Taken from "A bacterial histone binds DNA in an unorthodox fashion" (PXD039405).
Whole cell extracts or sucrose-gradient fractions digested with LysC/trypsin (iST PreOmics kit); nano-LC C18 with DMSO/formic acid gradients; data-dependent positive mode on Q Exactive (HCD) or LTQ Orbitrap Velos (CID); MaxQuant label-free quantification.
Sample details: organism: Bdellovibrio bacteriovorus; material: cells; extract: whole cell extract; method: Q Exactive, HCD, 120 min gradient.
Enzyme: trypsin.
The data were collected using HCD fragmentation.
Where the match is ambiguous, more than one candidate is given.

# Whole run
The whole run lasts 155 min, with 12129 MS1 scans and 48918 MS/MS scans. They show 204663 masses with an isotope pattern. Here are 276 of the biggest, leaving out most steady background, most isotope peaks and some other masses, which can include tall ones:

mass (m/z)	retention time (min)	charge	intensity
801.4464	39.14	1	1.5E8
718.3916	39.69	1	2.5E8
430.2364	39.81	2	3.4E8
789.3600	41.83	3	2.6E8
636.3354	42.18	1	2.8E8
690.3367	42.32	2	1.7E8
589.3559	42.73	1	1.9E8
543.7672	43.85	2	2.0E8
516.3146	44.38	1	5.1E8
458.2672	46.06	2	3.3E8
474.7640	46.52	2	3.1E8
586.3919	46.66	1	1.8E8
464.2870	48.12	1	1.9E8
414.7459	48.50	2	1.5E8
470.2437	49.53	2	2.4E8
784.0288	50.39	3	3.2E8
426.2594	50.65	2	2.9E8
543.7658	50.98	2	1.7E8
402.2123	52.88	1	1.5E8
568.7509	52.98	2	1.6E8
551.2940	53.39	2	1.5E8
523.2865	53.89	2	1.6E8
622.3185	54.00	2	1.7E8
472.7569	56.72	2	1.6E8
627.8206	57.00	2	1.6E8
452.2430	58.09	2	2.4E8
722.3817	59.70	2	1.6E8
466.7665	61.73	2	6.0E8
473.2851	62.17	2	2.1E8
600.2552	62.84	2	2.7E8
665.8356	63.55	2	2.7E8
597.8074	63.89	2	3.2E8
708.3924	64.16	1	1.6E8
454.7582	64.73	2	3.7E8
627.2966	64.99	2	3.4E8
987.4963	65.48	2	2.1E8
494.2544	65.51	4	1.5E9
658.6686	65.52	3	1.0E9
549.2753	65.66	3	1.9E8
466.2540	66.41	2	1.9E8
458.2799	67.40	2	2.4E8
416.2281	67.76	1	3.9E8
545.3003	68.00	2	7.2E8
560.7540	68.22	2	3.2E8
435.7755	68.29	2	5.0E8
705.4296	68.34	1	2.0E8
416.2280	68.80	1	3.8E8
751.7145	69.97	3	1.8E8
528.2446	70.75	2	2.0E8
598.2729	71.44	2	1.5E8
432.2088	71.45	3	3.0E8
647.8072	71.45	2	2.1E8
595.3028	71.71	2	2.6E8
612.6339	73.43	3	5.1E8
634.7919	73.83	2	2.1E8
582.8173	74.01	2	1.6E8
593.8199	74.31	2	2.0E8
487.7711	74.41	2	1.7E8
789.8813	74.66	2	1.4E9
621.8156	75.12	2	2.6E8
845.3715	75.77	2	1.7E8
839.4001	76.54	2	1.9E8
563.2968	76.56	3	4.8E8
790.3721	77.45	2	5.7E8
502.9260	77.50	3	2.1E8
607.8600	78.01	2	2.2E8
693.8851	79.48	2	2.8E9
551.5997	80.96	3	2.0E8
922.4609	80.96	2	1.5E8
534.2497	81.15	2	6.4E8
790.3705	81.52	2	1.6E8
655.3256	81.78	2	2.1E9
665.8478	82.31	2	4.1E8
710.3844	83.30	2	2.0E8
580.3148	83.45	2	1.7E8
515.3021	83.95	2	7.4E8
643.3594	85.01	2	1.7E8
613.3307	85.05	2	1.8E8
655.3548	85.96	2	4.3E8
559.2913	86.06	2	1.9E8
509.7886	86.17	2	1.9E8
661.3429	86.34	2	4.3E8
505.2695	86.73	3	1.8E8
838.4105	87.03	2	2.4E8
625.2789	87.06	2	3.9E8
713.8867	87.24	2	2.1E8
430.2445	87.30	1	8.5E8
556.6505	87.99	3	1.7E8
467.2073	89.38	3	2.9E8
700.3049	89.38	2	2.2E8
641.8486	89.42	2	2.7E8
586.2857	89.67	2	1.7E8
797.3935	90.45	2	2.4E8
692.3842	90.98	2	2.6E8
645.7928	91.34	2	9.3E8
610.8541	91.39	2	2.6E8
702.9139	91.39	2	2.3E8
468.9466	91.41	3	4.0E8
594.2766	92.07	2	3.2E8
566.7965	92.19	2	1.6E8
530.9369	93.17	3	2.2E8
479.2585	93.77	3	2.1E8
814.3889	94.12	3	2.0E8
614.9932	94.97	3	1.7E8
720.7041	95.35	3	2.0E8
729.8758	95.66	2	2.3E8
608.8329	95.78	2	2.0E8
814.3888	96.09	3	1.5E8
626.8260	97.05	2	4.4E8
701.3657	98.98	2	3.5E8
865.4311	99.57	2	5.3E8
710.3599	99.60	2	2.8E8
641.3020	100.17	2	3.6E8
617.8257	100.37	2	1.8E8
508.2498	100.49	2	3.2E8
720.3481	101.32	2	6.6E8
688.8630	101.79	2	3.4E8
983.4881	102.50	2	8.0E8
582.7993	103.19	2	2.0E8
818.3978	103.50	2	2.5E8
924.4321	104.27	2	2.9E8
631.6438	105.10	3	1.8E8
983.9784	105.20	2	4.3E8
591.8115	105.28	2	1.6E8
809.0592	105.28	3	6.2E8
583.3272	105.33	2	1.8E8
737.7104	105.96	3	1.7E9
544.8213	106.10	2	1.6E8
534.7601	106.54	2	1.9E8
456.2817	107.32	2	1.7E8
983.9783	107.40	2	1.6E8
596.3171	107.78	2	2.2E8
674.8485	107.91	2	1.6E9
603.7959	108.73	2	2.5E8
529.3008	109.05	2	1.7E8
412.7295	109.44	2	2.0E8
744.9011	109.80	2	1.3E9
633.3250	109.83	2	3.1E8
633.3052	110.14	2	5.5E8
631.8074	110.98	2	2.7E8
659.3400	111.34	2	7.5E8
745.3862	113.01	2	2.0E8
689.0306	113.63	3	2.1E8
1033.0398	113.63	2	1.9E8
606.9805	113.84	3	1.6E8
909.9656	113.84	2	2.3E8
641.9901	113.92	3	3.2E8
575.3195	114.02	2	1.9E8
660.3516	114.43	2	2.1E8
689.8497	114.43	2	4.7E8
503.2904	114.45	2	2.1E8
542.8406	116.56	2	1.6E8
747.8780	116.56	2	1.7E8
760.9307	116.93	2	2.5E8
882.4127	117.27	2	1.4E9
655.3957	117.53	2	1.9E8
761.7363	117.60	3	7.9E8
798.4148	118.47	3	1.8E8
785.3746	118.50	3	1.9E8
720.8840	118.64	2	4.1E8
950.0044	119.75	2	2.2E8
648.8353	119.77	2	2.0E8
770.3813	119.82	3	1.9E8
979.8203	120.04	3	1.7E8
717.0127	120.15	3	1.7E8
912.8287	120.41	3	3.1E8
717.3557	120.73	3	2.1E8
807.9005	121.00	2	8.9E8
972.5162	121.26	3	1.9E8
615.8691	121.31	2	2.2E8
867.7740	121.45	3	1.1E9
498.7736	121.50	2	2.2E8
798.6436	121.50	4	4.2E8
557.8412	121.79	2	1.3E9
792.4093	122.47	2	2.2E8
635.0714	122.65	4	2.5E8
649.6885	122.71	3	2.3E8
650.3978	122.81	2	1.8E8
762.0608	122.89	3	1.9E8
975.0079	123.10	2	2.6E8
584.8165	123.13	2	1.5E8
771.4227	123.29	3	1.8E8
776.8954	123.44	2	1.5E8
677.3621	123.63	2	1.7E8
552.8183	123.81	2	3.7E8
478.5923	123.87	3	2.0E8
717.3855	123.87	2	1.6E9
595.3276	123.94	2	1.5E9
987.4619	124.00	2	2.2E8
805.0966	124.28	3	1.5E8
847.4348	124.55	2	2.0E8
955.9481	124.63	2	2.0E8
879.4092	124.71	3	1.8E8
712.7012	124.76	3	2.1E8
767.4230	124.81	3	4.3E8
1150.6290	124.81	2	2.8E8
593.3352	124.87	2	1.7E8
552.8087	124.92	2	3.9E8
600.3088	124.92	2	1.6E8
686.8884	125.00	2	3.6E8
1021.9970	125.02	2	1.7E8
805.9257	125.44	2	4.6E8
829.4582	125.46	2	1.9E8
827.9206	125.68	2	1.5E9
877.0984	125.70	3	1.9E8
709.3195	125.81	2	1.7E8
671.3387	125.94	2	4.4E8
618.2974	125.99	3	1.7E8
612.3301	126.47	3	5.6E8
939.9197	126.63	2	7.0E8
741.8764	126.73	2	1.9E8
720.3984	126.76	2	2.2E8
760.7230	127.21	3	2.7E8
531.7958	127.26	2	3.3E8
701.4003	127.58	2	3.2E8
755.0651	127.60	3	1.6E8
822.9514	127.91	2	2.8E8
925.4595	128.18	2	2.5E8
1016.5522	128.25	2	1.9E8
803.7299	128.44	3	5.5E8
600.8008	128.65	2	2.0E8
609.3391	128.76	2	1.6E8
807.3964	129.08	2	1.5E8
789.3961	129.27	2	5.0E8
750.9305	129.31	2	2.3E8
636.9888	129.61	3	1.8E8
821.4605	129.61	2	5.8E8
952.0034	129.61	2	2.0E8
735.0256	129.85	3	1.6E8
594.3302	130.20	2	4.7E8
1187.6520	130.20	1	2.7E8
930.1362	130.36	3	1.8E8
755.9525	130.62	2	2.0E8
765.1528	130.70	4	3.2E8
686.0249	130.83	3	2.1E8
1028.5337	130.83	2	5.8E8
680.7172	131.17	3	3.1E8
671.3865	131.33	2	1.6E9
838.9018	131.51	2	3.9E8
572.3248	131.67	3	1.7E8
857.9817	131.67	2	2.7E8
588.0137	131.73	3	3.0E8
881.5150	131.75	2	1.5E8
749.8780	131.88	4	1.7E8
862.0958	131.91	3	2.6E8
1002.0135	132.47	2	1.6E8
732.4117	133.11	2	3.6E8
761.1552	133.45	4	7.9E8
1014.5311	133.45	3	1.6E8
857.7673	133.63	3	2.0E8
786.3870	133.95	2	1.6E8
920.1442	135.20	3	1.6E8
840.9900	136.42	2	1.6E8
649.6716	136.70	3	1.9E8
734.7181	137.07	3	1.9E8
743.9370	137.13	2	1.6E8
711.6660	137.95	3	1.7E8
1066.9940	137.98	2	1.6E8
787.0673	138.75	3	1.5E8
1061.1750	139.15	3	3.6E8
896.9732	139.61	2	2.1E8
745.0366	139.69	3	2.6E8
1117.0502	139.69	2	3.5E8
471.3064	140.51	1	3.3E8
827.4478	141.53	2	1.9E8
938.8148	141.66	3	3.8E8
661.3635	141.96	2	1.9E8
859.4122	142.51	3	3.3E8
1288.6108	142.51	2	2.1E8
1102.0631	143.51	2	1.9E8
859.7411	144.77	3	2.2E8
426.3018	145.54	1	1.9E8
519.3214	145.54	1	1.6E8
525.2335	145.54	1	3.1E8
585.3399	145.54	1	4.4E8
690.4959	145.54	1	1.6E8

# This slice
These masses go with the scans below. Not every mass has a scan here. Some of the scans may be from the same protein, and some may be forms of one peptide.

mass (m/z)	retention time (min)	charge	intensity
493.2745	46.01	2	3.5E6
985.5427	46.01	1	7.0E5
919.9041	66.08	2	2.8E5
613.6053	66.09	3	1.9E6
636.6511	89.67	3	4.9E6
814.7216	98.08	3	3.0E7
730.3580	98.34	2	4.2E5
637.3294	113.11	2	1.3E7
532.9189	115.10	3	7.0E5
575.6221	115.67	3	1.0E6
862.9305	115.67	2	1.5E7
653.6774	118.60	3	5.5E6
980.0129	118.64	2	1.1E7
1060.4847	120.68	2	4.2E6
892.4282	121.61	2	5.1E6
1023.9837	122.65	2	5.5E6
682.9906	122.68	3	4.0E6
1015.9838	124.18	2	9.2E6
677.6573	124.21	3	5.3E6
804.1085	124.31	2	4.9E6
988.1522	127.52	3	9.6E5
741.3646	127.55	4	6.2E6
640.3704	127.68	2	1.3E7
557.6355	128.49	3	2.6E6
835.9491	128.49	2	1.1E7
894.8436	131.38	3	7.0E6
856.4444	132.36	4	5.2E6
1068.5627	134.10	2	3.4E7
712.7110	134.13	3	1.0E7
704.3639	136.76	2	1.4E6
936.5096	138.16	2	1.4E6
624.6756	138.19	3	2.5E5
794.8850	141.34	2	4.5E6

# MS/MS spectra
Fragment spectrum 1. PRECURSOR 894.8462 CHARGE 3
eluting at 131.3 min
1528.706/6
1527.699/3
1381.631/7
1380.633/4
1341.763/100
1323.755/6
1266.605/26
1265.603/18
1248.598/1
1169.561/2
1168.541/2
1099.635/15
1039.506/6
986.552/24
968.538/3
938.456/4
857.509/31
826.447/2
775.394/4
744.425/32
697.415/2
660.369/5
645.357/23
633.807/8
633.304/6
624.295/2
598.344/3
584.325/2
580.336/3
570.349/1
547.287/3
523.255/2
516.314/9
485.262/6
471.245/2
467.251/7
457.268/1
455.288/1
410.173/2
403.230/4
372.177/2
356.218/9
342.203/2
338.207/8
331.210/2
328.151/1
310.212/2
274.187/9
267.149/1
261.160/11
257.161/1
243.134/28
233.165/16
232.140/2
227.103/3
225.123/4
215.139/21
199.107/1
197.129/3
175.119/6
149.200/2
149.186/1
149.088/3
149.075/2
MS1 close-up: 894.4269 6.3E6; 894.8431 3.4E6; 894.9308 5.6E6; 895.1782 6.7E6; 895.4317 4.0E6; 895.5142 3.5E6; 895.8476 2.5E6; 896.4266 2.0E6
Call: no confident match
Several fragments fit a peptide of similar m/z: LFFDPETYDLSEVGR, 2+, precursor 894.43. Ions: 175.119 y(1), 232.140 y(2), 261.160 b(2), 331.210 y(3), 523.255 b(4), 547.287 y(5), 660.369 y(6), 775.394 y(7), 938.456 y(8), 1039.506 y(9), 1168.541 y(10), 1265.603 y(11), 1380.633 y(12), 1527.699 y(13)

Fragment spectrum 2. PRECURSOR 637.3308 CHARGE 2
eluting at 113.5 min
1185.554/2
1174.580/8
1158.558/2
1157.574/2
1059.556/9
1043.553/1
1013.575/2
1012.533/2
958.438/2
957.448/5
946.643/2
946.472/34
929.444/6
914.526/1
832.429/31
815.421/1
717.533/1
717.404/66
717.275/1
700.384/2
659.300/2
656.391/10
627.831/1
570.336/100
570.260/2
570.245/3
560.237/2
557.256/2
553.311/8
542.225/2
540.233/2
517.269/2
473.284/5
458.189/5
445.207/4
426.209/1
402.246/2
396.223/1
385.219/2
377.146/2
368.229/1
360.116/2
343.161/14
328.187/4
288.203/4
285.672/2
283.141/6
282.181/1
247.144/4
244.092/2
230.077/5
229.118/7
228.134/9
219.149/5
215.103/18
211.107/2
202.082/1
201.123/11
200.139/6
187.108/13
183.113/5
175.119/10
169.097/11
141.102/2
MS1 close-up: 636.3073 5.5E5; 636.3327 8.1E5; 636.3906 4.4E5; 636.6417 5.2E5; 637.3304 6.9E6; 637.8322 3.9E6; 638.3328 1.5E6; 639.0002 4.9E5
Call: VDLNDFPANLR
Reliability: almost certain
Source protein: Tetratricopeptide repeat protein (Bd0831, Q6MPL8)
Interpreted peaks: 141.102 int PA-CO, 169.097 int PA, 175.119 y(1), 187.108 a(2), 200.139 int LN-CO, 201.123 int DL-CO, 202.082 int ND-CO, 215.103 b(2), 228.134 int LN, 229.118 int DL, 230.077 int ND, 283.141 int PAN, 285.672 y(5) 2+, 288.203 y(2), 328.187 b(3), 343.161 int DLN, 377.146 int NDF, 385.219 y(3)-NH3, 396.223 int PANL, 402.246 y(3), 458.189 int DLND, 473.284 y(4), 540.233 b(5)-NH3, 553.311 y(5)-NH3, 557.256 b(5), 570.336 y(5), 700.384 y(6)-NH3, 717.404 y(6), 832.429 y(7), 929.444 y(8)-NH3, 946.472 y(8), 1059.556 y(9), 1157.574 y(10)-NH3, 1174.580 y(10)

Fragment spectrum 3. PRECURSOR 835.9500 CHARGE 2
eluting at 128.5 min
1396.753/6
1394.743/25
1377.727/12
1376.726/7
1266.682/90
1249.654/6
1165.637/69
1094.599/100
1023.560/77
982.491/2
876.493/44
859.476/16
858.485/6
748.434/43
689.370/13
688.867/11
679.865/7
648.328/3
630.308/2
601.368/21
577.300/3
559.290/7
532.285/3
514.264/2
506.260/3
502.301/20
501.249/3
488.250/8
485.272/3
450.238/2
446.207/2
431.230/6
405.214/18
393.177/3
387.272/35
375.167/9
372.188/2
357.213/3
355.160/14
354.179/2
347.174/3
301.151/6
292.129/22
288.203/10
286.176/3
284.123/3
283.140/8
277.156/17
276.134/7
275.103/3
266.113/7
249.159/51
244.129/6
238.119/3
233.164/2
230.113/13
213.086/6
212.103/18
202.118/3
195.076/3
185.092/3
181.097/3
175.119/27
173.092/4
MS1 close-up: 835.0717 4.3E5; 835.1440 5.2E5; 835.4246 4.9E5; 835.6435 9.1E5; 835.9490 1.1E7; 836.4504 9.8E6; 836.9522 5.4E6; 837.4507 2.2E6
Call: LYQTAAFQFVDVIR
Reliability: almost certain
Source protein: Tetratricopeptide repeat protein (Bd0831, Q6MPL8)
Interpreted peaks: 173.092 int TA, 175.119 y(1), 202.118 int QT-CO, 212.103 int QT-H2O, 230.113 int QT, 244.129 int TAA, 249.159 a(2), 276.134 int FQ, 277.156 b(2), 283.140 int QTA-H2O, 288.203 y(2), 292.129 int YQ, 301.151 int QTA, 347.174 int AFQ, 372.188 int QTAA, 375.167 int YQT-H2O, 387.272 y(3), 393.177 int YQT, 405.214 b(3), 485.272 y(4)-NH3, 488.250 b(4)-H2O, 502.301 y(4), 506.260 b(4), 559.290 b(5)-H2O, 577.300 b(5), 601.368 y(5), 648.328 b(6), 688.867 y(12)-H2O 2+, 689.370 y(12)-H2O 2+ isotope, 748.434 y(6), 858.485 y(7)-H2O, 876.493 y(7), 1023.560 y(8), 1094.599 y(9), 1165.637 y(10), 1249.654 y(11)-NH3, 1266.682 y(11), 1376.726 y(12)-H2O, 1377.727 y(12)-NH3, 1394.743 y(12)

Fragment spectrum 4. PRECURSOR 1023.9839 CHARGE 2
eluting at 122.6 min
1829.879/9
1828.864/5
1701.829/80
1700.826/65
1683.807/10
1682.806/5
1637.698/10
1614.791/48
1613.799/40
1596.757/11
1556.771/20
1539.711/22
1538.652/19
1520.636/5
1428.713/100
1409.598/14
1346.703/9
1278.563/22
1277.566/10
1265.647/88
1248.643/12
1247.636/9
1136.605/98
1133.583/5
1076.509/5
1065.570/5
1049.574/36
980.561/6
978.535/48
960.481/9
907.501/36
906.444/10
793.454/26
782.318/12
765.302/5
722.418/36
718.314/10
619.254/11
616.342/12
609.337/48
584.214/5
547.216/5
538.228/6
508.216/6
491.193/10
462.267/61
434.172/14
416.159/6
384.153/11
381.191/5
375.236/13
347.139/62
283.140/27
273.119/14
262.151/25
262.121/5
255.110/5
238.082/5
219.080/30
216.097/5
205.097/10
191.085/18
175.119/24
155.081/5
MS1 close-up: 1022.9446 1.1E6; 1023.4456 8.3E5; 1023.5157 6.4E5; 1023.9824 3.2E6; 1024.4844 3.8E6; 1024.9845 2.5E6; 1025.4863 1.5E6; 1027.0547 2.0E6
Call: M[+15.9949]AQSGQYESAANALFSLSR
Reliability: almost certain
Source protein: Tetratricopeptide repeat protein (Bd0831, Q6MPL8)
Interpreted peaks: 155.081 b(2)-CH4SO, 175.119 y(1), 191.085 a(2), 216.097 int QS, 219.080 b(2), 255.110 int QSG-H2O, 262.151 y(2), 273.119 int QSG, 283.140 b(3)-CH4SO, 347.139 b(3), 375.236 y(3), 416.159 b(4)-H2O, 434.172 b(4), 462.267 y(4), 491.193 b(5), 609.337 y(5), 619.254 b(6), 718.314 b(7)-CH4SO, 722.418 y(6), 782.318 b(7), 793.454 y(7), 907.501 y(8), 978.535 y(9), 1049.574 y(10), 1136.605 y(11), 1247.636 y(12)-H2O, 1248.643 y(12)-H2O isotope, 1265.647 y(12), 1428.713 y(13), 1556.771 y(14), 1596.757 y(15)-NH3, 1613.799 y(15), 1614.791 y(15) isotope, 1682.806 y(16)-H2O, 1683.807 y(16)-NH3, 1700.826 y(16), 1701.829 y(16) isotope
Looks chimeric with: GFGFVEMSDDSAADQAIER, 2+, precursor 1022.95. Ions: 205.097 b(2), 262.121 b(3), 616.342 y(5), 960.481 y(9), 1277.566 y(12)

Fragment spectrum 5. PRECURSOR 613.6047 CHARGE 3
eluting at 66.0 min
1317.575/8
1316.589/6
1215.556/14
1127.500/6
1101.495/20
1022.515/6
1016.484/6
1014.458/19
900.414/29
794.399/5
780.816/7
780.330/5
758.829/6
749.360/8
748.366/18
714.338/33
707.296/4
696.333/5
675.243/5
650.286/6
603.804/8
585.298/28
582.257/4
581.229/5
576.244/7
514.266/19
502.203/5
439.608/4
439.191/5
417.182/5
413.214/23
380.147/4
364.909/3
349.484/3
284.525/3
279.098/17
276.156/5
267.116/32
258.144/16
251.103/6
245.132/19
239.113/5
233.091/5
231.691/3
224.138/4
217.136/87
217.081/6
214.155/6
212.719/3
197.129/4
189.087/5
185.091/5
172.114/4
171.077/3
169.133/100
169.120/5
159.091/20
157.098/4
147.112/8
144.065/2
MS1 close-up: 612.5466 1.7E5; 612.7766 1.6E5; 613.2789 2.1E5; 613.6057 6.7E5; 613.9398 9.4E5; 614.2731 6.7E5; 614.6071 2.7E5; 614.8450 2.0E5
Call: IMYDTNSNWEATHEK
Reliability: almost certain
Source protein: Uncharacterized protein (Bd3252, Q6MIB3)
Interpreted peaks: 147.112 y(1), 159.091 imm. W, 189.087 int DT-CO, 217.081 int DT, 217.136 a(2), 239.113 int TH, 245.132 b(2), 251.103 int YD-CO, 258.144 y(2)-H2O, 276.156 y(2), 279.098 int YD, 380.147 int YDT, 413.214 y(3), 439.191 int EATH, 502.203 int NSNW, 514.266 y(4), 585.298 y(5), 650.286 y(11)-NH3 2+, 696.333 y(6)-H2O, 707.296 y(12)-H2O 2+, 714.338 y(6), 900.414 y(7), 1014.458 y(8), 1101.495 y(9), 1215.556 y(10), 1316.589 y(11)

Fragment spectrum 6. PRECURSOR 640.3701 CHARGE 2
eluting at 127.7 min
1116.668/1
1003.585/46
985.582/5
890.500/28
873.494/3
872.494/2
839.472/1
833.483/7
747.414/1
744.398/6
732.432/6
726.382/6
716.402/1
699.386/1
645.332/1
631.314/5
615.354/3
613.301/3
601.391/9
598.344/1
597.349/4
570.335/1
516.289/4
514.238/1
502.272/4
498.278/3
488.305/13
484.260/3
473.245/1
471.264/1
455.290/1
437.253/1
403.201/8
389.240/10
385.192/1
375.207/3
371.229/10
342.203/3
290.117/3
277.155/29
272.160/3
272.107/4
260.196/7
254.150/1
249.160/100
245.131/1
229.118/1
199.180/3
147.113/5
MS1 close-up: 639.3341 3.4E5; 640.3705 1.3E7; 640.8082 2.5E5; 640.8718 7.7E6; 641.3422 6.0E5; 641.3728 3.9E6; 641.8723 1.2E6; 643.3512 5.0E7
Call: YILGTMLVELK
Reliability: almost certain
Source protein: Tetratricopeptide repeat protein (Bd0831, Q6MPL8)
Interpreted peaks: 147.113 y(1), 229.118 int VE, 245.131 int ML, 249.160 a(2), 254.150 int LGT-H2O, 260.196 y(2), 272.107 int GTM-H2O, 272.160 int LGT, 277.155 b(2), 290.117 int GTM, 342.203 int LVE, 371.229 y(3)-H2O, 389.240 y(3), 403.201 int LGTM, 473.245 int MLVE, 488.305 y(4), 601.391 y(5), 732.432 y(6), 833.483 y(7), 872.494 y(8)-H2O, 873.494 b(8)-H2O, 890.500 y(8), 985.582 y(9)-H2O, 1003.585 y(9), 1116.668 y(10)

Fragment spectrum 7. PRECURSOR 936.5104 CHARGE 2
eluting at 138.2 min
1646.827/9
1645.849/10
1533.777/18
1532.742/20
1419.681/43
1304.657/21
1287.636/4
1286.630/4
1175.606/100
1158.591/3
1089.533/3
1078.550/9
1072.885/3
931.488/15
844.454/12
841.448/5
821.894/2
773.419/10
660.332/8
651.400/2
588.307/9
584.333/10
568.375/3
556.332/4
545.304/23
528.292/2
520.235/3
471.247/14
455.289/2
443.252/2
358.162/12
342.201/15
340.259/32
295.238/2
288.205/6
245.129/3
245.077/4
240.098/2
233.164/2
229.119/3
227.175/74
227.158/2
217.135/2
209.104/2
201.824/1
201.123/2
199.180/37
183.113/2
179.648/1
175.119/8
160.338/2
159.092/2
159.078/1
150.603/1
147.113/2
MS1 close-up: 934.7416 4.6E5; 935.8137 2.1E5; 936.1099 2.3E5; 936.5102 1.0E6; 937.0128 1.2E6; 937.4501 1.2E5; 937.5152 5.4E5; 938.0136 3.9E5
Call: LLLLDEPFSALDQELR
Reliability: almost certain
Source protein: ABC-type thiamine transport protein, ATP-binding (thiQ, Q6MQ85)
Interpreted peaks: 159.078 int SA, 175.119 y(1), 199.180 a(2), 201.123 int LD-CO, 217.135 int PF-CO, 227.175 b(2), 229.119 int LD, 245.077 int DE, 245.129 int PF, 288.205 y(2), 340.259 b(3), 342.201 int LLD, 358.162 int LDE, 455.289 int LLLD, 471.247 int LLDE, 545.304 y(4), 568.375 b(5), 588.307 y(10) 2+, 660.332 y(5), 773.419 y(6), 844.454 y(7), 931.488 y(8), 1078.550 y(9), 1158.591 y(10)-NH3, 1175.606 y(10), 1286.630 y(11)-H2O, 1287.636 y(11)-NH3, 1304.657 y(11), 1419.681 y(12), 1532.742 y(13), 1645.849 y(14)

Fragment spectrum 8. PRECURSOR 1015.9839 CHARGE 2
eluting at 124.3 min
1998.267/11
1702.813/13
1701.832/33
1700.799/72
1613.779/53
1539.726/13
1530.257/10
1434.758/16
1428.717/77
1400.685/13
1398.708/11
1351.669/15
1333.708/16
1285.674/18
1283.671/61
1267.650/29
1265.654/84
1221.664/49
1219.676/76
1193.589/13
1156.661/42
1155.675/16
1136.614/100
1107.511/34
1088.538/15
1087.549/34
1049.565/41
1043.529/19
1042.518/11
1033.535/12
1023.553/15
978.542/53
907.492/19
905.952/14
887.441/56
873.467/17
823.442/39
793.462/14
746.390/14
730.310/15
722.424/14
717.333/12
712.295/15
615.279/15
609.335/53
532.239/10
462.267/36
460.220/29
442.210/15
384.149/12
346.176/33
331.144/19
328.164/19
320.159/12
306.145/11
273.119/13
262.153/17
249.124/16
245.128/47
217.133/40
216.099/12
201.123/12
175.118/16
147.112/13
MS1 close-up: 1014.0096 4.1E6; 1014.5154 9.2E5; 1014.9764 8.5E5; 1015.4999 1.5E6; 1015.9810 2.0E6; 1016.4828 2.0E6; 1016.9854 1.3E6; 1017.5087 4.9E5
Against scan 4, this peptide measures about 16.00 Da lighter. Shared peaks include that scan's y(8), y(9), y(10), y(11), y(12), y(13), y(15) and y(16). Shifted by that mass: that scan's b(3) to 331.144.
Call: MAQSGQYESAANALFSLSR
Reliability: almost certain
Source protein: Tetratricopeptide repeat protein (Bd0831, Q6MPL8)
Interpreted peaks: 175.118 y(1), 201.123 int SL, 216.099 int QS, 245.128 y(2)-NH3, 262.153 y(2), 273.119 int QSG, 328.164 int AANA, 331.144 b(3), 462.267 y(4), 609.335 y(5), 722.424 y(6), 793.462 y(7), 905.952 y(17)-H2O 2+, 907.492 y(8), 978.542 y(9), 1049.565 y(10), 1136.614 y(11), 1265.654 y(12), 1428.717 y(13), 1539.726 y(14)-NH3, 1613.779 y(15), 1700.799 y(16)

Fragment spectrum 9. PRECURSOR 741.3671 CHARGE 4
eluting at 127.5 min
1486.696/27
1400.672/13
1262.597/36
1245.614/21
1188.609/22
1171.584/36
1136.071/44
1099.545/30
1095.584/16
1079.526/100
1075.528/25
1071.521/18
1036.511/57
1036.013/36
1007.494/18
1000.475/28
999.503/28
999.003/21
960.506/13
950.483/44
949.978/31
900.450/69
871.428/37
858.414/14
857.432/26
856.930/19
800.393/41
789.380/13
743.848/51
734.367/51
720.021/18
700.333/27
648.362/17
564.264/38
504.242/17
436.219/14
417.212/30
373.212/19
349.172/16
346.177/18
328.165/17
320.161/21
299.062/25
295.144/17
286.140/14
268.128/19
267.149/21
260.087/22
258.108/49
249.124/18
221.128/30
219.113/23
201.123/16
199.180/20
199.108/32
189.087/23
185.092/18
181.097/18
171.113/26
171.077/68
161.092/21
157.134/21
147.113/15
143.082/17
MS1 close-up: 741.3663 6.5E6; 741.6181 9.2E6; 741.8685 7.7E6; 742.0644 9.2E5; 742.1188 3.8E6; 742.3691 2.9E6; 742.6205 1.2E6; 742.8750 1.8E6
Call: STSPTFALSGDVSLLSHYVEHGLSQSDK
Reliability: almost certain
Source protein: Uncharacterized protein (Bd3252, Q6MIB3)
Interpreted peaks: 147.113 y(1), 161.092 a(2), 171.077 b(2)-H2O, 171.113 int GL, 181.097 int PT-H2O, 185.092 int SP, 189.087 b(2), 199.108 int PT, 201.123 int LS, 219.113 int FA, 221.128 int TF-CO, 249.124 int TF, 258.108 b(3)-H2O, 260.087 int SGD, 268.128 int TSP-H2O, 286.140 int TSP, 320.161 int TFA, 328.165 int PTF-H2O, 346.177 int PTF, 349.172 y(3), 417.212 int PTFA, 436.219 y(8) 2+, 564.264 y(5), 700.333 y(12) 2+, 720.021 y(20) 3+, 734.367 y(7), 743.848 y(13) 2+, 800.393 y(14) 2+, 856.930 y(15) 2+, 857.432 y(15) 2+ isotope, 871.428 y(8), 900.450 y(16) 2+, 949.978 y(17) 2+, 950.483 y(17) 2+ isotope, 1000.475 y(9), 1007.494 y(18) 2+, 1036.013 y(19) 2+, 1036.511 y(19) 2+ isotope, 1079.526 y(20) 2+, 1099.545 y(10), 1136.071 y(21) 2+, 1171.584 y(22) 2+, 1262.597 y(11), 1486.696 y(13)

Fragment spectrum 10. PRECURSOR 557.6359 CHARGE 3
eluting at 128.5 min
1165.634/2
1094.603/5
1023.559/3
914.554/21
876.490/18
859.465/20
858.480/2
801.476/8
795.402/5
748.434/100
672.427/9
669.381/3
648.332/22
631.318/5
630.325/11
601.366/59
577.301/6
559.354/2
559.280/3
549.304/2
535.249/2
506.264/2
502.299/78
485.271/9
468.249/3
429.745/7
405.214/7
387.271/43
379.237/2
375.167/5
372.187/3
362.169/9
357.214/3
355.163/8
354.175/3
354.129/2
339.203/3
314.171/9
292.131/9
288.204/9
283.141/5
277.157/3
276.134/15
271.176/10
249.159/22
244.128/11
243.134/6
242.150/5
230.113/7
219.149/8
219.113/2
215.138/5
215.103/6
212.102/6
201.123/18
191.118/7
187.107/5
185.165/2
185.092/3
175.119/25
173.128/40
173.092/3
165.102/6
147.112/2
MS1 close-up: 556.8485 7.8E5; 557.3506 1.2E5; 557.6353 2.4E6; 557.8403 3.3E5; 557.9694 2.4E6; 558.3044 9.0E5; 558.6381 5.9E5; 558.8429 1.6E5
Same neutral mass as scan 3, in a different charge state and at about the same time. Recurring here: that scan's y(3), y(4), y(5), y(6), y(7), y(8), y(9) and y(10).
Call: LYQTAAFQFVDVIR
Reliability: almost certain
Source protein: Tetratricopeptide repeat protein (Bd0831, Q6MPL8)
Interpreted peaks: 173.092 int TA, 175.119 y(1), 187.107 int VD-CO, 191.118 int AF-CO, 212.102 int QT-H2O, 215.103 int VD, 219.113 int AF, 230.113 int QT, 244.128 int TAA, 249.159 a(2), 271.176 y(2)-NH3, 276.134 int FQ, 277.157 b(2), 288.204 y(2), 292.131 int YQ, 314.171 int VDV, 362.169 int FVD, 372.187 int QTAA, 387.271 y(3), 405.214 b(3), 429.745 y(7)-H2O 2+, 485.271 y(4)-NH3, 502.299 y(4), 506.264 b(4), 549.304 a(5), 559.280 b(5)-H2O, 577.301 b(5), 601.366 y(5), 630.325 b(6)-H2O, 631.318 b(6)-NH3, 648.332 b(6), 748.434 y(6), 795.402 b(7), 858.480 y(7)-H2O, 859.465 y(7)-NH3, 876.490 y(7), 1023.559 y(8), 1094.603 y(9), 1165.634 y(10)

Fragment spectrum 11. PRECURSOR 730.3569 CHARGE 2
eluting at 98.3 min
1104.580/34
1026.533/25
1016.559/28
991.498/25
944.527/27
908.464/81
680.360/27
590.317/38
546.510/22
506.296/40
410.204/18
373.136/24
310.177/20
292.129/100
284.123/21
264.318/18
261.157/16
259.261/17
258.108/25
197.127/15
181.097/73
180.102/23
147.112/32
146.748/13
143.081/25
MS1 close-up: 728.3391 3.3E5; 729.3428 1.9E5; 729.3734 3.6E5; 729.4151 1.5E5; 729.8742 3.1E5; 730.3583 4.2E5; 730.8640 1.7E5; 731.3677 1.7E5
Call: YQLM[+15.9949]DLSSPVYK
Reliability: highly likely
Source protein: Uncharacterized protein (Bd1662, Q6MMG9)
Interpreted peaks: 147.112 y(1), 292.129 b(2), 310.177 y(2), 506.296 y(4), 680.360 y(6), 908.464 y(8)

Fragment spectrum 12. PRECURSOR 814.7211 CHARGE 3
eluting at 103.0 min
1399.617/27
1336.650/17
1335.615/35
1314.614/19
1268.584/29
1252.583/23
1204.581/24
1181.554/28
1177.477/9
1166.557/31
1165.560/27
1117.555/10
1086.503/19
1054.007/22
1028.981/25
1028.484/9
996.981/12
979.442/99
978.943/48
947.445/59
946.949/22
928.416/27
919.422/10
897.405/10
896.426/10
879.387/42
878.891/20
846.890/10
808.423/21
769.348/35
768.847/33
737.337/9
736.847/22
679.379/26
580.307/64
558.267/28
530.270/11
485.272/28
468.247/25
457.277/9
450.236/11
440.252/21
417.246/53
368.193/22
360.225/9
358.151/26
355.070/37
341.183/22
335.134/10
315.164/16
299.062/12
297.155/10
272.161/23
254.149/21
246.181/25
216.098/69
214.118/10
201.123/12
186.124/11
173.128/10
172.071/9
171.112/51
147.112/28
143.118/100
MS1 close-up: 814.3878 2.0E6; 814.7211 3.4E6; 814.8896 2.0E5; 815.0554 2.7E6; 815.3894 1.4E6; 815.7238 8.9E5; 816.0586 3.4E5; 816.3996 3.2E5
Call: none found

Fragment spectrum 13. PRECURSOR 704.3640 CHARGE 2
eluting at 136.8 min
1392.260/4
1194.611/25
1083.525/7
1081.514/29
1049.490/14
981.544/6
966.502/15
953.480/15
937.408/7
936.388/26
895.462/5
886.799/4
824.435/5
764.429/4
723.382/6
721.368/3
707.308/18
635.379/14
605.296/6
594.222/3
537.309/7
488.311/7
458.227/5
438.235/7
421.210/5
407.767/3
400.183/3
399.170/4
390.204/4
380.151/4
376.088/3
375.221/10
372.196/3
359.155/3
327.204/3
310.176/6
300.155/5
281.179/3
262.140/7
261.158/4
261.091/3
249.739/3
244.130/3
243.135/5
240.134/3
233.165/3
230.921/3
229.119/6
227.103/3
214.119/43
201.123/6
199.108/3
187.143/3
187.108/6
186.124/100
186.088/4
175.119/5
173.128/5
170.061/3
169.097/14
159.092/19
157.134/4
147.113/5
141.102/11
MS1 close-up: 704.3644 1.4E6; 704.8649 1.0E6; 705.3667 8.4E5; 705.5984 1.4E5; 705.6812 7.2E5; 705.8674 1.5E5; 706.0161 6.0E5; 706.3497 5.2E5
Call: no confident match

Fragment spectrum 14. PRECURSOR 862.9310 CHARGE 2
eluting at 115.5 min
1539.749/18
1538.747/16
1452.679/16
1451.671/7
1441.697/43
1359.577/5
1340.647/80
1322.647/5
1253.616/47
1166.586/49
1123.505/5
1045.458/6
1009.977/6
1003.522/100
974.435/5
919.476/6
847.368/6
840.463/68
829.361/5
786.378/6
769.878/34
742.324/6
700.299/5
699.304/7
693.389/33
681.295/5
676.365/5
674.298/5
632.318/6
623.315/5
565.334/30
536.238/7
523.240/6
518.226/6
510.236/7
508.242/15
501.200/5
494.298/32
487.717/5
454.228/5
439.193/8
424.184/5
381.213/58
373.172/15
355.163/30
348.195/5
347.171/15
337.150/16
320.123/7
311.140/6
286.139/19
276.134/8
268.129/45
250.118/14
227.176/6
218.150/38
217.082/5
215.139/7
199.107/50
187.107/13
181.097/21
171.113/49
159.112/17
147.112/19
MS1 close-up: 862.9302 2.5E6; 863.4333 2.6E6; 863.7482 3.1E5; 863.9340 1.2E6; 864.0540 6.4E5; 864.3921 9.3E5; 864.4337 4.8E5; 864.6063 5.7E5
Call: VSPTSSYYFQALYAK
Reliability: almost certain
Source protein: Tetratricopeptide repeat protein (Bd0831, Q6MPL8)
Interpreted peaks: 147.112 y(1), 159.112 a(2), 171.113 int PT-CO, 181.097 int PT-H2O, 187.107 b(2), 199.107 int PT, 218.150 y(2), 268.129 int SPT-H2O, 276.134 int FQ, 286.139 int SPT, 311.140 int YF, 347.171 int FQA, 373.172 int SPTS, 381.213 y(3), 454.228 b(5)-H2O, 494.298 y(4), 501.200 int SSYY, 510.236 int YFQA, 536.238 int PTSSY, 565.334 y(5), 676.365 y(6)-NH3, 693.389 y(6), 769.878 y(13) 2+, 840.463 y(7), 1003.522 y(8), 1166.586 y(9), 1253.616 y(10), 1322.647 y(11)-H2O, 1340.647 y(11), 1441.697 y(12), 1538.747 y(13), 1539.749 y(13) isotope

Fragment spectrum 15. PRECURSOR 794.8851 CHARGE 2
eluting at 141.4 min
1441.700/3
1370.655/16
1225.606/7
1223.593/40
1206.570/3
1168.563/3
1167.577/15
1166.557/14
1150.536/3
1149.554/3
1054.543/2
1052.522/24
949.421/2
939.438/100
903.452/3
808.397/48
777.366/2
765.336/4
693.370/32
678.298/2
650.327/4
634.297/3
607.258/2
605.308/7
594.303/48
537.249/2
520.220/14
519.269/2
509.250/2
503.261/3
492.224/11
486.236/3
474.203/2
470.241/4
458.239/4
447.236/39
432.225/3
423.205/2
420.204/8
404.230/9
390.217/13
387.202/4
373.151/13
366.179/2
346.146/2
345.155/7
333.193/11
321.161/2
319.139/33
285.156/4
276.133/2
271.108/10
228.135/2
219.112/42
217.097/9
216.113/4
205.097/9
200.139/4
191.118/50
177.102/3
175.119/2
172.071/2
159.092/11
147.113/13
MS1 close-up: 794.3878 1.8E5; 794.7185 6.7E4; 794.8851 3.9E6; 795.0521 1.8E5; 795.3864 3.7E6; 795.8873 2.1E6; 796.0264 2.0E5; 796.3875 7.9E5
Call: FAFGNIMDVFGGWK
Reliability: almost certain
Source protein: Uncharacterized protein (Bd3252, Q6MIB3)
Interpreted peaks: 147.113 y(1), 159.092 imm. W, 172.071 int GN, 177.102 int FG-CO, 191.118 a(2), 200.139 int NI-CO, 205.097 int FG, 219.112 b(2), 228.135 int NI, 276.133 int AFG, 285.156 int GNI, 319.139 int FGN, 333.193 y(2), 346.146 int MDV, 366.179 b(3), 390.217 y(3), 423.205 b(4), 432.225 int FGNI, 447.236 y(4), 474.203 int NIMD, 509.250 a(5), 520.220 b(5)-NH3, 537.249 b(5), 594.303 y(5), 650.327 b(6), 693.370 y(6), 808.397 y(7), 939.438 y(8), 1052.522 y(9), 1149.554 y(10)-NH3, 1166.557 y(10), 1206.570 y(11)-NH3, 1223.593 y(11), 1370.655 y(12), 1441.700 y(13)

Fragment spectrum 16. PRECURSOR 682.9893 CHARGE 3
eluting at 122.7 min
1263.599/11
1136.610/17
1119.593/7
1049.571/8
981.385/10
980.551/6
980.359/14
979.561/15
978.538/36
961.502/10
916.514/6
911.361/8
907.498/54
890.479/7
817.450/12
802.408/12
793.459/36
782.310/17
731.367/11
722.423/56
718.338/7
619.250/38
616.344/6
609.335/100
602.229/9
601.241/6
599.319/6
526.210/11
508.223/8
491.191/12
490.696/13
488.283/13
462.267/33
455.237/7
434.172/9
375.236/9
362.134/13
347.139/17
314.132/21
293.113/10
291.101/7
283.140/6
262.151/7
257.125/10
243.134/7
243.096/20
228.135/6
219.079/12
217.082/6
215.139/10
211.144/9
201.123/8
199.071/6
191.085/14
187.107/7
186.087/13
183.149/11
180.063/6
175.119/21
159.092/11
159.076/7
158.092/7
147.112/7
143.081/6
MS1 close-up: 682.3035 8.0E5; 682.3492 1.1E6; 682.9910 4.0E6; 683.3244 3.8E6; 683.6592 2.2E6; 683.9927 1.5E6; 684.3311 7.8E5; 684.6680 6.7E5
Same neutral mass as scan 4, in a different charge state and at about the same time. The peaks in common include scan 4's y(4), y(5), y(6), y(7), y(8), y(9), y(10) and y(11).
Call: M[+15.9949]AQSGQYESAANALFSLSR
Reliability: almost certain
Source protein: Tetratricopeptide repeat protein (Bd0831, Q6MPL8)
Interpreted peaks: 143.081 int AA, 158.092 y(1)-NH3, 159.076 int SA, 175.119 y(1), 186.087 int GQ, 191.085 a(2), 199.071 int ES-H2O, 201.123 int SL, 217.082 int ES, 219.079 b(2), 257.125 int AAN, 262.151 y(2), 283.140 b(3)-CH4SO, 293.113 int YE, 347.139 b(3), 375.236 y(3), 434.172 b(4), 462.267 y(4), 491.191 b(5), 601.241 b(6)-H2O, 602.229 b(6)-NH3, 609.335 y(5), 619.250 b(6), 722.423 y(6), 782.310 b(7), 793.459 y(7), 890.479 y(8)-NH3, 907.498 y(8), 911.361 b(8), 961.502 y(9)-NH3, 978.538 y(9), 1049.571 y(10), 1119.593 y(11)-NH3, 1136.610 y(11)
Looks chimeric with: GFGFVEMSDDSAADQAIER, 3+, precursor 682.30. Ions: 488.283 y(4), 616.344 y(5), 731.367 y(6), 802.408 y(7)

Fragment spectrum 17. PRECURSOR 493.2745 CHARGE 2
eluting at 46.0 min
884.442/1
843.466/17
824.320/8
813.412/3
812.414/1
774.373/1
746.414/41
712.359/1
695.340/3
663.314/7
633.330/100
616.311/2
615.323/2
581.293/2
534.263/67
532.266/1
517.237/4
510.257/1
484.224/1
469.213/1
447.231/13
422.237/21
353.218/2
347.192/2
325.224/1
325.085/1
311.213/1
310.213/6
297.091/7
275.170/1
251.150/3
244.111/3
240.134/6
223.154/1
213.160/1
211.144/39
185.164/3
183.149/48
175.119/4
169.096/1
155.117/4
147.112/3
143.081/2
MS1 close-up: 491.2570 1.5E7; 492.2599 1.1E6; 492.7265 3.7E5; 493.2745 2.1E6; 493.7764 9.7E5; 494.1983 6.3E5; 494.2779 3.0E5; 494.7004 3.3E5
Call: AAPLVSGNTR
Reliability: almost certain
Source protein: Tetratricopeptide repeat protein (Bd0831, Q6MPL8)
Interpreted peaks: 143.081 b(2), 169.096 int AP, 175.119 y(1), 183.149 int PL-CO, 185.164 int LV-CO, 211.144 int PL, 213.160 int LV, 240.134 b(3), 310.213 int PLV, 325.224 a(4), 353.218 b(4), 422.237 y(8) 2+, 447.231 y(4), 517.237 y(5)-NH3, 534.263 y(5), 615.323 y(6)-H2O, 633.330 y(6), 746.414 y(7), 843.466 y(8)

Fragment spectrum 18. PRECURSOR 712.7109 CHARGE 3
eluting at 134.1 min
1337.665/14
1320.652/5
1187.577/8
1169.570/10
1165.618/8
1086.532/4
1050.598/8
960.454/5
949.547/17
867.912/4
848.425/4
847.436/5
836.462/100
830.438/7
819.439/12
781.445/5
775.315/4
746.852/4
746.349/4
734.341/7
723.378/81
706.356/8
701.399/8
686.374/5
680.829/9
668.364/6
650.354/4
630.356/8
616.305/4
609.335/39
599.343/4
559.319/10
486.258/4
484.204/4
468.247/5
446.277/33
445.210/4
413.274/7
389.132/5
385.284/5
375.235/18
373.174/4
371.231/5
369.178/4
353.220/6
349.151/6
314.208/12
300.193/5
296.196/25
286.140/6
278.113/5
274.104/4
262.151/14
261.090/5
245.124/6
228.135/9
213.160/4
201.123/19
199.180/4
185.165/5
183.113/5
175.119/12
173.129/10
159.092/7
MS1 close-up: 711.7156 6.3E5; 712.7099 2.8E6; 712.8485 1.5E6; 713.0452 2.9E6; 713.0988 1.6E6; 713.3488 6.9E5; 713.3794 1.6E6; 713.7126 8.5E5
Call: LSIVADSLGDDTILNYAISR
Reliability: almost certain
Source protein: Tetratricopeptide repeat protein (Bd0831, Q6MPL8)
Interpreted peaks: 173.129 a(2), 175.119 y(1), 183.113 b(2)-H2O, 185.165 int IV-CO, 201.123 b(2), 213.160 int IV, 228.135 int LN, 245.124 y(2)-NH3, 262.151 y(2), 274.104 int ADS, 278.113 int NY, 286.140 int VAD, 296.196 b(3)-H2O, 300.193 int SIV, 314.208 b(3), 349.151 int NYA, 371.231 int SIVA, 373.174 int VADS, 375.235 y(3), 385.284 a(4), 389.132 int GDDT, 413.274 b(4), 446.277 y(4), 599.343 b(6), 609.335 y(5), 668.364 b(7)-H2O, 686.374 b(7), 706.356 y(6)-NH3, 723.378 y(6), 781.445 b(8)-H2O, 819.439 y(7)-NH3, 836.462 y(7), 949.547 y(8), 1050.598 y(9), 1086.532 b(11), 1165.618 y(10), 1169.570 b(12)-H2O, 1187.577 b(12), 1320.652 y(12)-NH3, 1337.665 y(12)

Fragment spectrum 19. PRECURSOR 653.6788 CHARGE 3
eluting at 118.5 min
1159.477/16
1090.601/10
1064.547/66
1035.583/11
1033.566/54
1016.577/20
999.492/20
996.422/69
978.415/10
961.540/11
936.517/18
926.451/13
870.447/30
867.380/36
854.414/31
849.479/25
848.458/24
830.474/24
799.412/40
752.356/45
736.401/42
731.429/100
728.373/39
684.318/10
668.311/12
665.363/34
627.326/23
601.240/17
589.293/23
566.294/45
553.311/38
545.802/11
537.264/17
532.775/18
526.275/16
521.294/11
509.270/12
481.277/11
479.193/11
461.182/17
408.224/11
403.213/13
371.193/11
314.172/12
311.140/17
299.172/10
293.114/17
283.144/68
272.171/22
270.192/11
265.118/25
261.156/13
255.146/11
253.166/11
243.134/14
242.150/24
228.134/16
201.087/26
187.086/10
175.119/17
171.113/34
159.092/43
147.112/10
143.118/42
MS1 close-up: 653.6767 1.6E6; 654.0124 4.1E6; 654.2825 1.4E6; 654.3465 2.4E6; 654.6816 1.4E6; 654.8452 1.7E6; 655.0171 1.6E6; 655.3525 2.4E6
Call: GLAELEANQPSLAVGTFNK
Reliability: almost certain
Source protein: Tetratricopeptide repeat protein (Bd0831, Q6MPL8)
Interpreted peaks: 143.118 a(2), 147.112 y(1), 171.113 b(2), 228.134 int AVG, 242.150 b(3), 261.156 y(2), 314.172 int LAE, 371.193 b(4), 408.224 y(3), 509.270 y(4), 566.294 y(5), 665.363 y(6), 736.401 y(7), 849.479 y(8), 926.451 b(9), 936.517 y(9), 1033.566 y(10)

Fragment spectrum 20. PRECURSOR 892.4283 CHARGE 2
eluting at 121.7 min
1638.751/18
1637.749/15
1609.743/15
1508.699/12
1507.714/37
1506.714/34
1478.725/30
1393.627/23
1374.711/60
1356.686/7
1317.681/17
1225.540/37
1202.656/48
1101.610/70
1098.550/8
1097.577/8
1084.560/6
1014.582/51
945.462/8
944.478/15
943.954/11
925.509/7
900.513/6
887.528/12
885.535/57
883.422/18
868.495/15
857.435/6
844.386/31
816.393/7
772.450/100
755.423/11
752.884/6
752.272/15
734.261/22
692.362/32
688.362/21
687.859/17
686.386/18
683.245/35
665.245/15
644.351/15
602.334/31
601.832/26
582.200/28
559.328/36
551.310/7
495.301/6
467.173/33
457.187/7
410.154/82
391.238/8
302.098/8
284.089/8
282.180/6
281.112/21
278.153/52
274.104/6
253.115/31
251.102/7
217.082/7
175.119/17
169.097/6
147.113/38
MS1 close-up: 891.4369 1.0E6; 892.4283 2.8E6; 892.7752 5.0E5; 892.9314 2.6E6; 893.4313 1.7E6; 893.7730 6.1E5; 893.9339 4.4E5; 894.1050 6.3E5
Call: unknown

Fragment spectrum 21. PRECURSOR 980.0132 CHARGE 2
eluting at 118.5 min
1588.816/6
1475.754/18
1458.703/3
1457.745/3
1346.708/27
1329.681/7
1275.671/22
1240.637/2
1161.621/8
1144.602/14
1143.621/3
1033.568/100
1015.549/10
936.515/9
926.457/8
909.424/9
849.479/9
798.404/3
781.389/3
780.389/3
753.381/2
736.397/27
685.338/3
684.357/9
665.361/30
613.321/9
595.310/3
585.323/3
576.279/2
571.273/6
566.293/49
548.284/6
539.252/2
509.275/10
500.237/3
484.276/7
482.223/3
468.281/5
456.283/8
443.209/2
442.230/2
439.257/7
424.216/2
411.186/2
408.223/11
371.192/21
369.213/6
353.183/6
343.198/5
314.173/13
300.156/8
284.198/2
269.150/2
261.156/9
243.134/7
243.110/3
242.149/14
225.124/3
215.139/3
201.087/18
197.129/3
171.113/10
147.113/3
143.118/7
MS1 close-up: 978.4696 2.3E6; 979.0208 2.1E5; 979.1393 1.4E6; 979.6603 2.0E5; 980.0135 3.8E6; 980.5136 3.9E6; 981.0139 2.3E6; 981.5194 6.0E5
Same neutral mass as scan 19, in a different charge state and at about the same time. The peaks in common include scan 19's y(3), y(4), y(5), y(6), y(7), y(8), y(9) and y(10).
Call: GLAELEANQPSLAVGTFNK
Reliability: almost certain
Source protein: Tetratricopeptide repeat protein (Bd0831, Q6MPL8)
Interpreted peaks: 143.118 a(2), 147.113 y(1), 171.113 b(2), 201.087 int AE, 215.139 int EL-CO, 225.124 int EL-H2O, 242.149 b(3), 243.110 int NQ, 243.134 int EL, 261.156 y(2), 284.198 int LAV, 314.173 int LAE, 343.198 a(4), 353.183 b(4)-H2O, 369.213 int PSLA, 371.192 b(4), 408.223 y(3), 456.283 a(5), 468.281 int PSLAV, 484.276 b(5), 509.275 y(4), 548.284 y(5)-H2O, 566.293 y(5), 585.323 a(6), 595.310 b(6)-H2O, 613.321 b(6), 665.361 y(6), 684.357 b(7), 736.397 y(7), 780.389 b(8)-H2O, 798.404 b(8), 849.479 y(8), 909.424 b(9)-NH3, 926.457 b(9), 936.515 y(9), 1015.549 y(10)-H2O, 1033.568 y(10), 1143.621 y(11)-H2O, 1144.602 y(11)-NH3, 1161.621 y(11), 1275.671 y(12), 1329.681 y(13)-NH3, 1346.708 y(13), 1457.745 y(14)-H2O, 1475.754 y(14)

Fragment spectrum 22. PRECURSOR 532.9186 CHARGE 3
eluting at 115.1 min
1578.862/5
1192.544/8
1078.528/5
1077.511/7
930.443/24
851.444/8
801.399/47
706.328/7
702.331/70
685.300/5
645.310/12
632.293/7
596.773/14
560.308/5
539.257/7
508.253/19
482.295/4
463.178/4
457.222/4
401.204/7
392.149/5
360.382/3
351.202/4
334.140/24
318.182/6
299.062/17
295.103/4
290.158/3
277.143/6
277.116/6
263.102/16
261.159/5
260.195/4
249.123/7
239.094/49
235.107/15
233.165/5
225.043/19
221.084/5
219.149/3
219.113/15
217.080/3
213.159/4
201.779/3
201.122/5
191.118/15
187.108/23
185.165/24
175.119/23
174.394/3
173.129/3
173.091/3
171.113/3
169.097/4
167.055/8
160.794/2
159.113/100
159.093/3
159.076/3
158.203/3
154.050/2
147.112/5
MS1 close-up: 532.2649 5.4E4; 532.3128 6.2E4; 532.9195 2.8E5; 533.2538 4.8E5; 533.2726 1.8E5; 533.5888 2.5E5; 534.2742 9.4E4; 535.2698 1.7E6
Call: SVFADFEVGHAFDR
Reliability: almost certain
Source protein: Uncharacterized protein (Bd1662, Q6MMG9)
Interpreted peaks: 159.113 a(2), 169.097 b(2)-H2O, 175.119 y(1), 187.108 b(2), 219.113 y(3) 2+, 235.107 int DF-CO, 249.123 int FE-CO, 263.102 int DF, 277.116 int FE, 318.182 int VFA, 334.140 int FAD, 401.204 y(7) 2+, 508.253 y(4), 539.257 y(9) 2+, 596.773 y(10) 2+, 632.293 y(11) 2+, 645.310 y(5), 685.300 y(6)-NH3, 702.331 y(6), 801.399 y(7), 930.443 y(8), 1077.511 y(9), 1192.544 y(10)

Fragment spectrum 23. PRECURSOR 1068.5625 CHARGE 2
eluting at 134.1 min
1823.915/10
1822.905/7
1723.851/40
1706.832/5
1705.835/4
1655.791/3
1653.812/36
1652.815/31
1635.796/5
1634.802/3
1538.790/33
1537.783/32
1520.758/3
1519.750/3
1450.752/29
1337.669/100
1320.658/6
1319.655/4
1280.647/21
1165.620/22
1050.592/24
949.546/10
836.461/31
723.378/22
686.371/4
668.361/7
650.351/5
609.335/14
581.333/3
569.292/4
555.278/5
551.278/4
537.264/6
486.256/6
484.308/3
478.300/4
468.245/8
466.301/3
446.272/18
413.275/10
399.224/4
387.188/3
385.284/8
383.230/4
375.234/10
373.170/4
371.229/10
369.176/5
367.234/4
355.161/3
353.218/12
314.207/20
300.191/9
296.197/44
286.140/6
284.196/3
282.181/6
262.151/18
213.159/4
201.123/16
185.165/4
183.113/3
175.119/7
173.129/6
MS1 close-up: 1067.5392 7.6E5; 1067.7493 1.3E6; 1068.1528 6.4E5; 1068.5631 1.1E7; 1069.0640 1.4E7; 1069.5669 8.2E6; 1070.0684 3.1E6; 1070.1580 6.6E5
The same neutral mass as scan 18, in a different charge state and at about the same time. The peaks in common include scan 18's y(4), y(5), y(6), y(7), y(8), y(9), y(10) and y(12).
Call: LSIVADSLGDDTILNYAISR
Reliability: almost certain
Source protein: Tetratricopeptide repeat protein (Bd0831, Q6MPL8)
Interpreted peaks: 173.129 a(2), 175.119 y(1), 183.113 b(2)-H2O, 185.165 int IV-CO, 201.123 b(2), 213.159 int IV, 262.151 y(2), 282.181 int SIV-H2O, 284.196 int IVA, 286.140 int VAD, 296.197 b(3)-H2O, 300.191 int SIV, 314.207 b(3), 371.229 int SIVA, 373.170 int VADS, 375.234 y(3), 385.284 a(4), 387.188 int ADSL, 399.224 int IVAD, 413.275 b(4), 446.272 y(4), 466.301 b(5)-H2O, 484.308 b(5), 581.333 b(6)-H2O, 609.335 y(5), 668.361 b(7)-H2O, 686.371 b(7), 723.378 y(6), 836.461 y(7), 949.546 y(8), 1050.592 y(9), 1165.620 y(10), 1280.647 y(11), 1319.655 y(12)-H2O, 1320.658 y(12)-H2O isotope, 1337.669 y(12), 1450.752 y(13), 1520.758 y(14)-NH3, 1537.783 y(14), 1538.790 y(14) isotope, 1634.802 y(15)-H2O, 1635.796 y(15)-NH3, 1652.815 y(15), 1653.812 y(15) isotope, 1705.835 y(16)-H2O, 1706.832 y(16)-NH3, 1723.851 y(16), 1822.905 y(17), 1823.915 y(17) isotope

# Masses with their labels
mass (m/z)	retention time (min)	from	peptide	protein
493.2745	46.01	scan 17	AAPLVSGNTR	Tetratricopeptide repeat protein (Q6MPL8)
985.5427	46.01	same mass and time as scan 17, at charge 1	AAPLVSGNTR	Tetratricopeptide repeat protein (Q6MPL8)
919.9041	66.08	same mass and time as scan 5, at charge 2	IMYDTNSNWEATHEK	Uncharacterized protein (Q6MIB3)
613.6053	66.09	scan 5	IMYDTNSNWEATHEK	Uncharacterized protein (Q6MIB3)
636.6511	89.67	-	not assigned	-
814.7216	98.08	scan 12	not assigned	-
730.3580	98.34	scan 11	YQLM[+15.9949]DLSSPVYK	Uncharacterized protein (Q6MMG9)
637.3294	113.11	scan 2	VDLNDFPANLR	Tetratricopeptide repeat protein (Q6MPL8)
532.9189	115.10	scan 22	SVFADFEVGHAFDR	Uncharacterized protein (Q6MMG9)
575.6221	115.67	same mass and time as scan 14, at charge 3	VSPTSSYYFQALYAK	Tetratricopeptide repeat protein (Q6MPL8)
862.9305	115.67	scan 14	VSPTSSYYFQALYAK	Tetratricopeptide repeat protein (Q6MPL8)
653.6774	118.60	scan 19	GLAELEANQPSLAVGTFNK	Tetratricopeptide repeat protein (Q6MPL8)
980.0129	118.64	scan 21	GLAELEANQPSLAVGTFNK	Tetratricopeptide repeat protein (Q6MPL8)
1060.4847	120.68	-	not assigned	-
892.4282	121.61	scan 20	not assigned	-
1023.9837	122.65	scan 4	M[+15.9949]AQSGQYESAANALFSLSR	Tetratricopeptide repeat protein (Q6MPL8)
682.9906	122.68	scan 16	M[+15.9949]AQSGQYESAANALFSLSR	Tetratricopeptide repeat protein (Q6MPL8)
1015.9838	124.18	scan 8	MAQSGQYESAANALFSLSR	Tetratricopeptide repeat protein (Q6MPL8)
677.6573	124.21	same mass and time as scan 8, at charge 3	MAQSGQYESAANALFSLSR	Tetratricopeptide repeat protein (Q6MPL8)
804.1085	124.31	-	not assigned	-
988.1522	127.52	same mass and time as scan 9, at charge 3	STSPTFALSGDVSLLSHYVEHGLSQSDK	Uncharacterized protein (Q6MIB3)
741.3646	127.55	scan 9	STSPTFALSGDVSLLSHYVEHGLSQSDK	Uncharacterized protein (Q6MIB3)
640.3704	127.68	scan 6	YILGTMLVELK	Tetratricopeptide repeat protein (Q6MPL8)
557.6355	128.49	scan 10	LYQTAAFQFVDVIR	Tetratricopeptide repeat protein (Q6MPL8)
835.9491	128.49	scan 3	LYQTAAFQFVDVIR	Tetratricopeptide repeat protein (Q6MPL8)
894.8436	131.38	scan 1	not assigned	-
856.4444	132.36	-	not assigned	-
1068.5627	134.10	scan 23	LSIVADSLGDDTILNYAISR	Tetratricopeptide repeat protein (Q6MPL8)
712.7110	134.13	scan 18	LSIVADSLGDDTILNYAISR	Tetratricopeptide repeat protein (Q6MPL8)
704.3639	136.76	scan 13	not assigned	-
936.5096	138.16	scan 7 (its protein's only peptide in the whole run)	LLLLDEPFSALDQELR	thiQ (rests on one peptide)
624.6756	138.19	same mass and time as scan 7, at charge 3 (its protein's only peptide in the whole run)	LLLLDEPFSALDQELR	thiQ (rests on one peptide)
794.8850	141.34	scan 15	FAFGNIMDVFGGWK	Uncharacterized protein (Q6MIB3)

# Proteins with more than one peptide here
- Scans 2, 3, 4, 6, 8, 10, 14, 16, 17, 18, 19, 21 and 23: 8 peptides of Tetratricopeptide repeat protein (Bd0831, Q6MPL8). These scans cover residues 37-46, 60-78, 91-115, 129-159 and 186-219 of its 529 residues.
- Scans 5, 9 and 15: 3 peptides of Uncharacterized protein (Bd3252, Q6MIB3). These scans cover residues 23-50, 133-147 and 151-164 of its 227 residues.
- Scans 11 and 22: 2 peptides of Uncharacterized protein (Bd1662, Q6MMG9). These scans cover residues 62-73 and 274-287 of its 320 residues.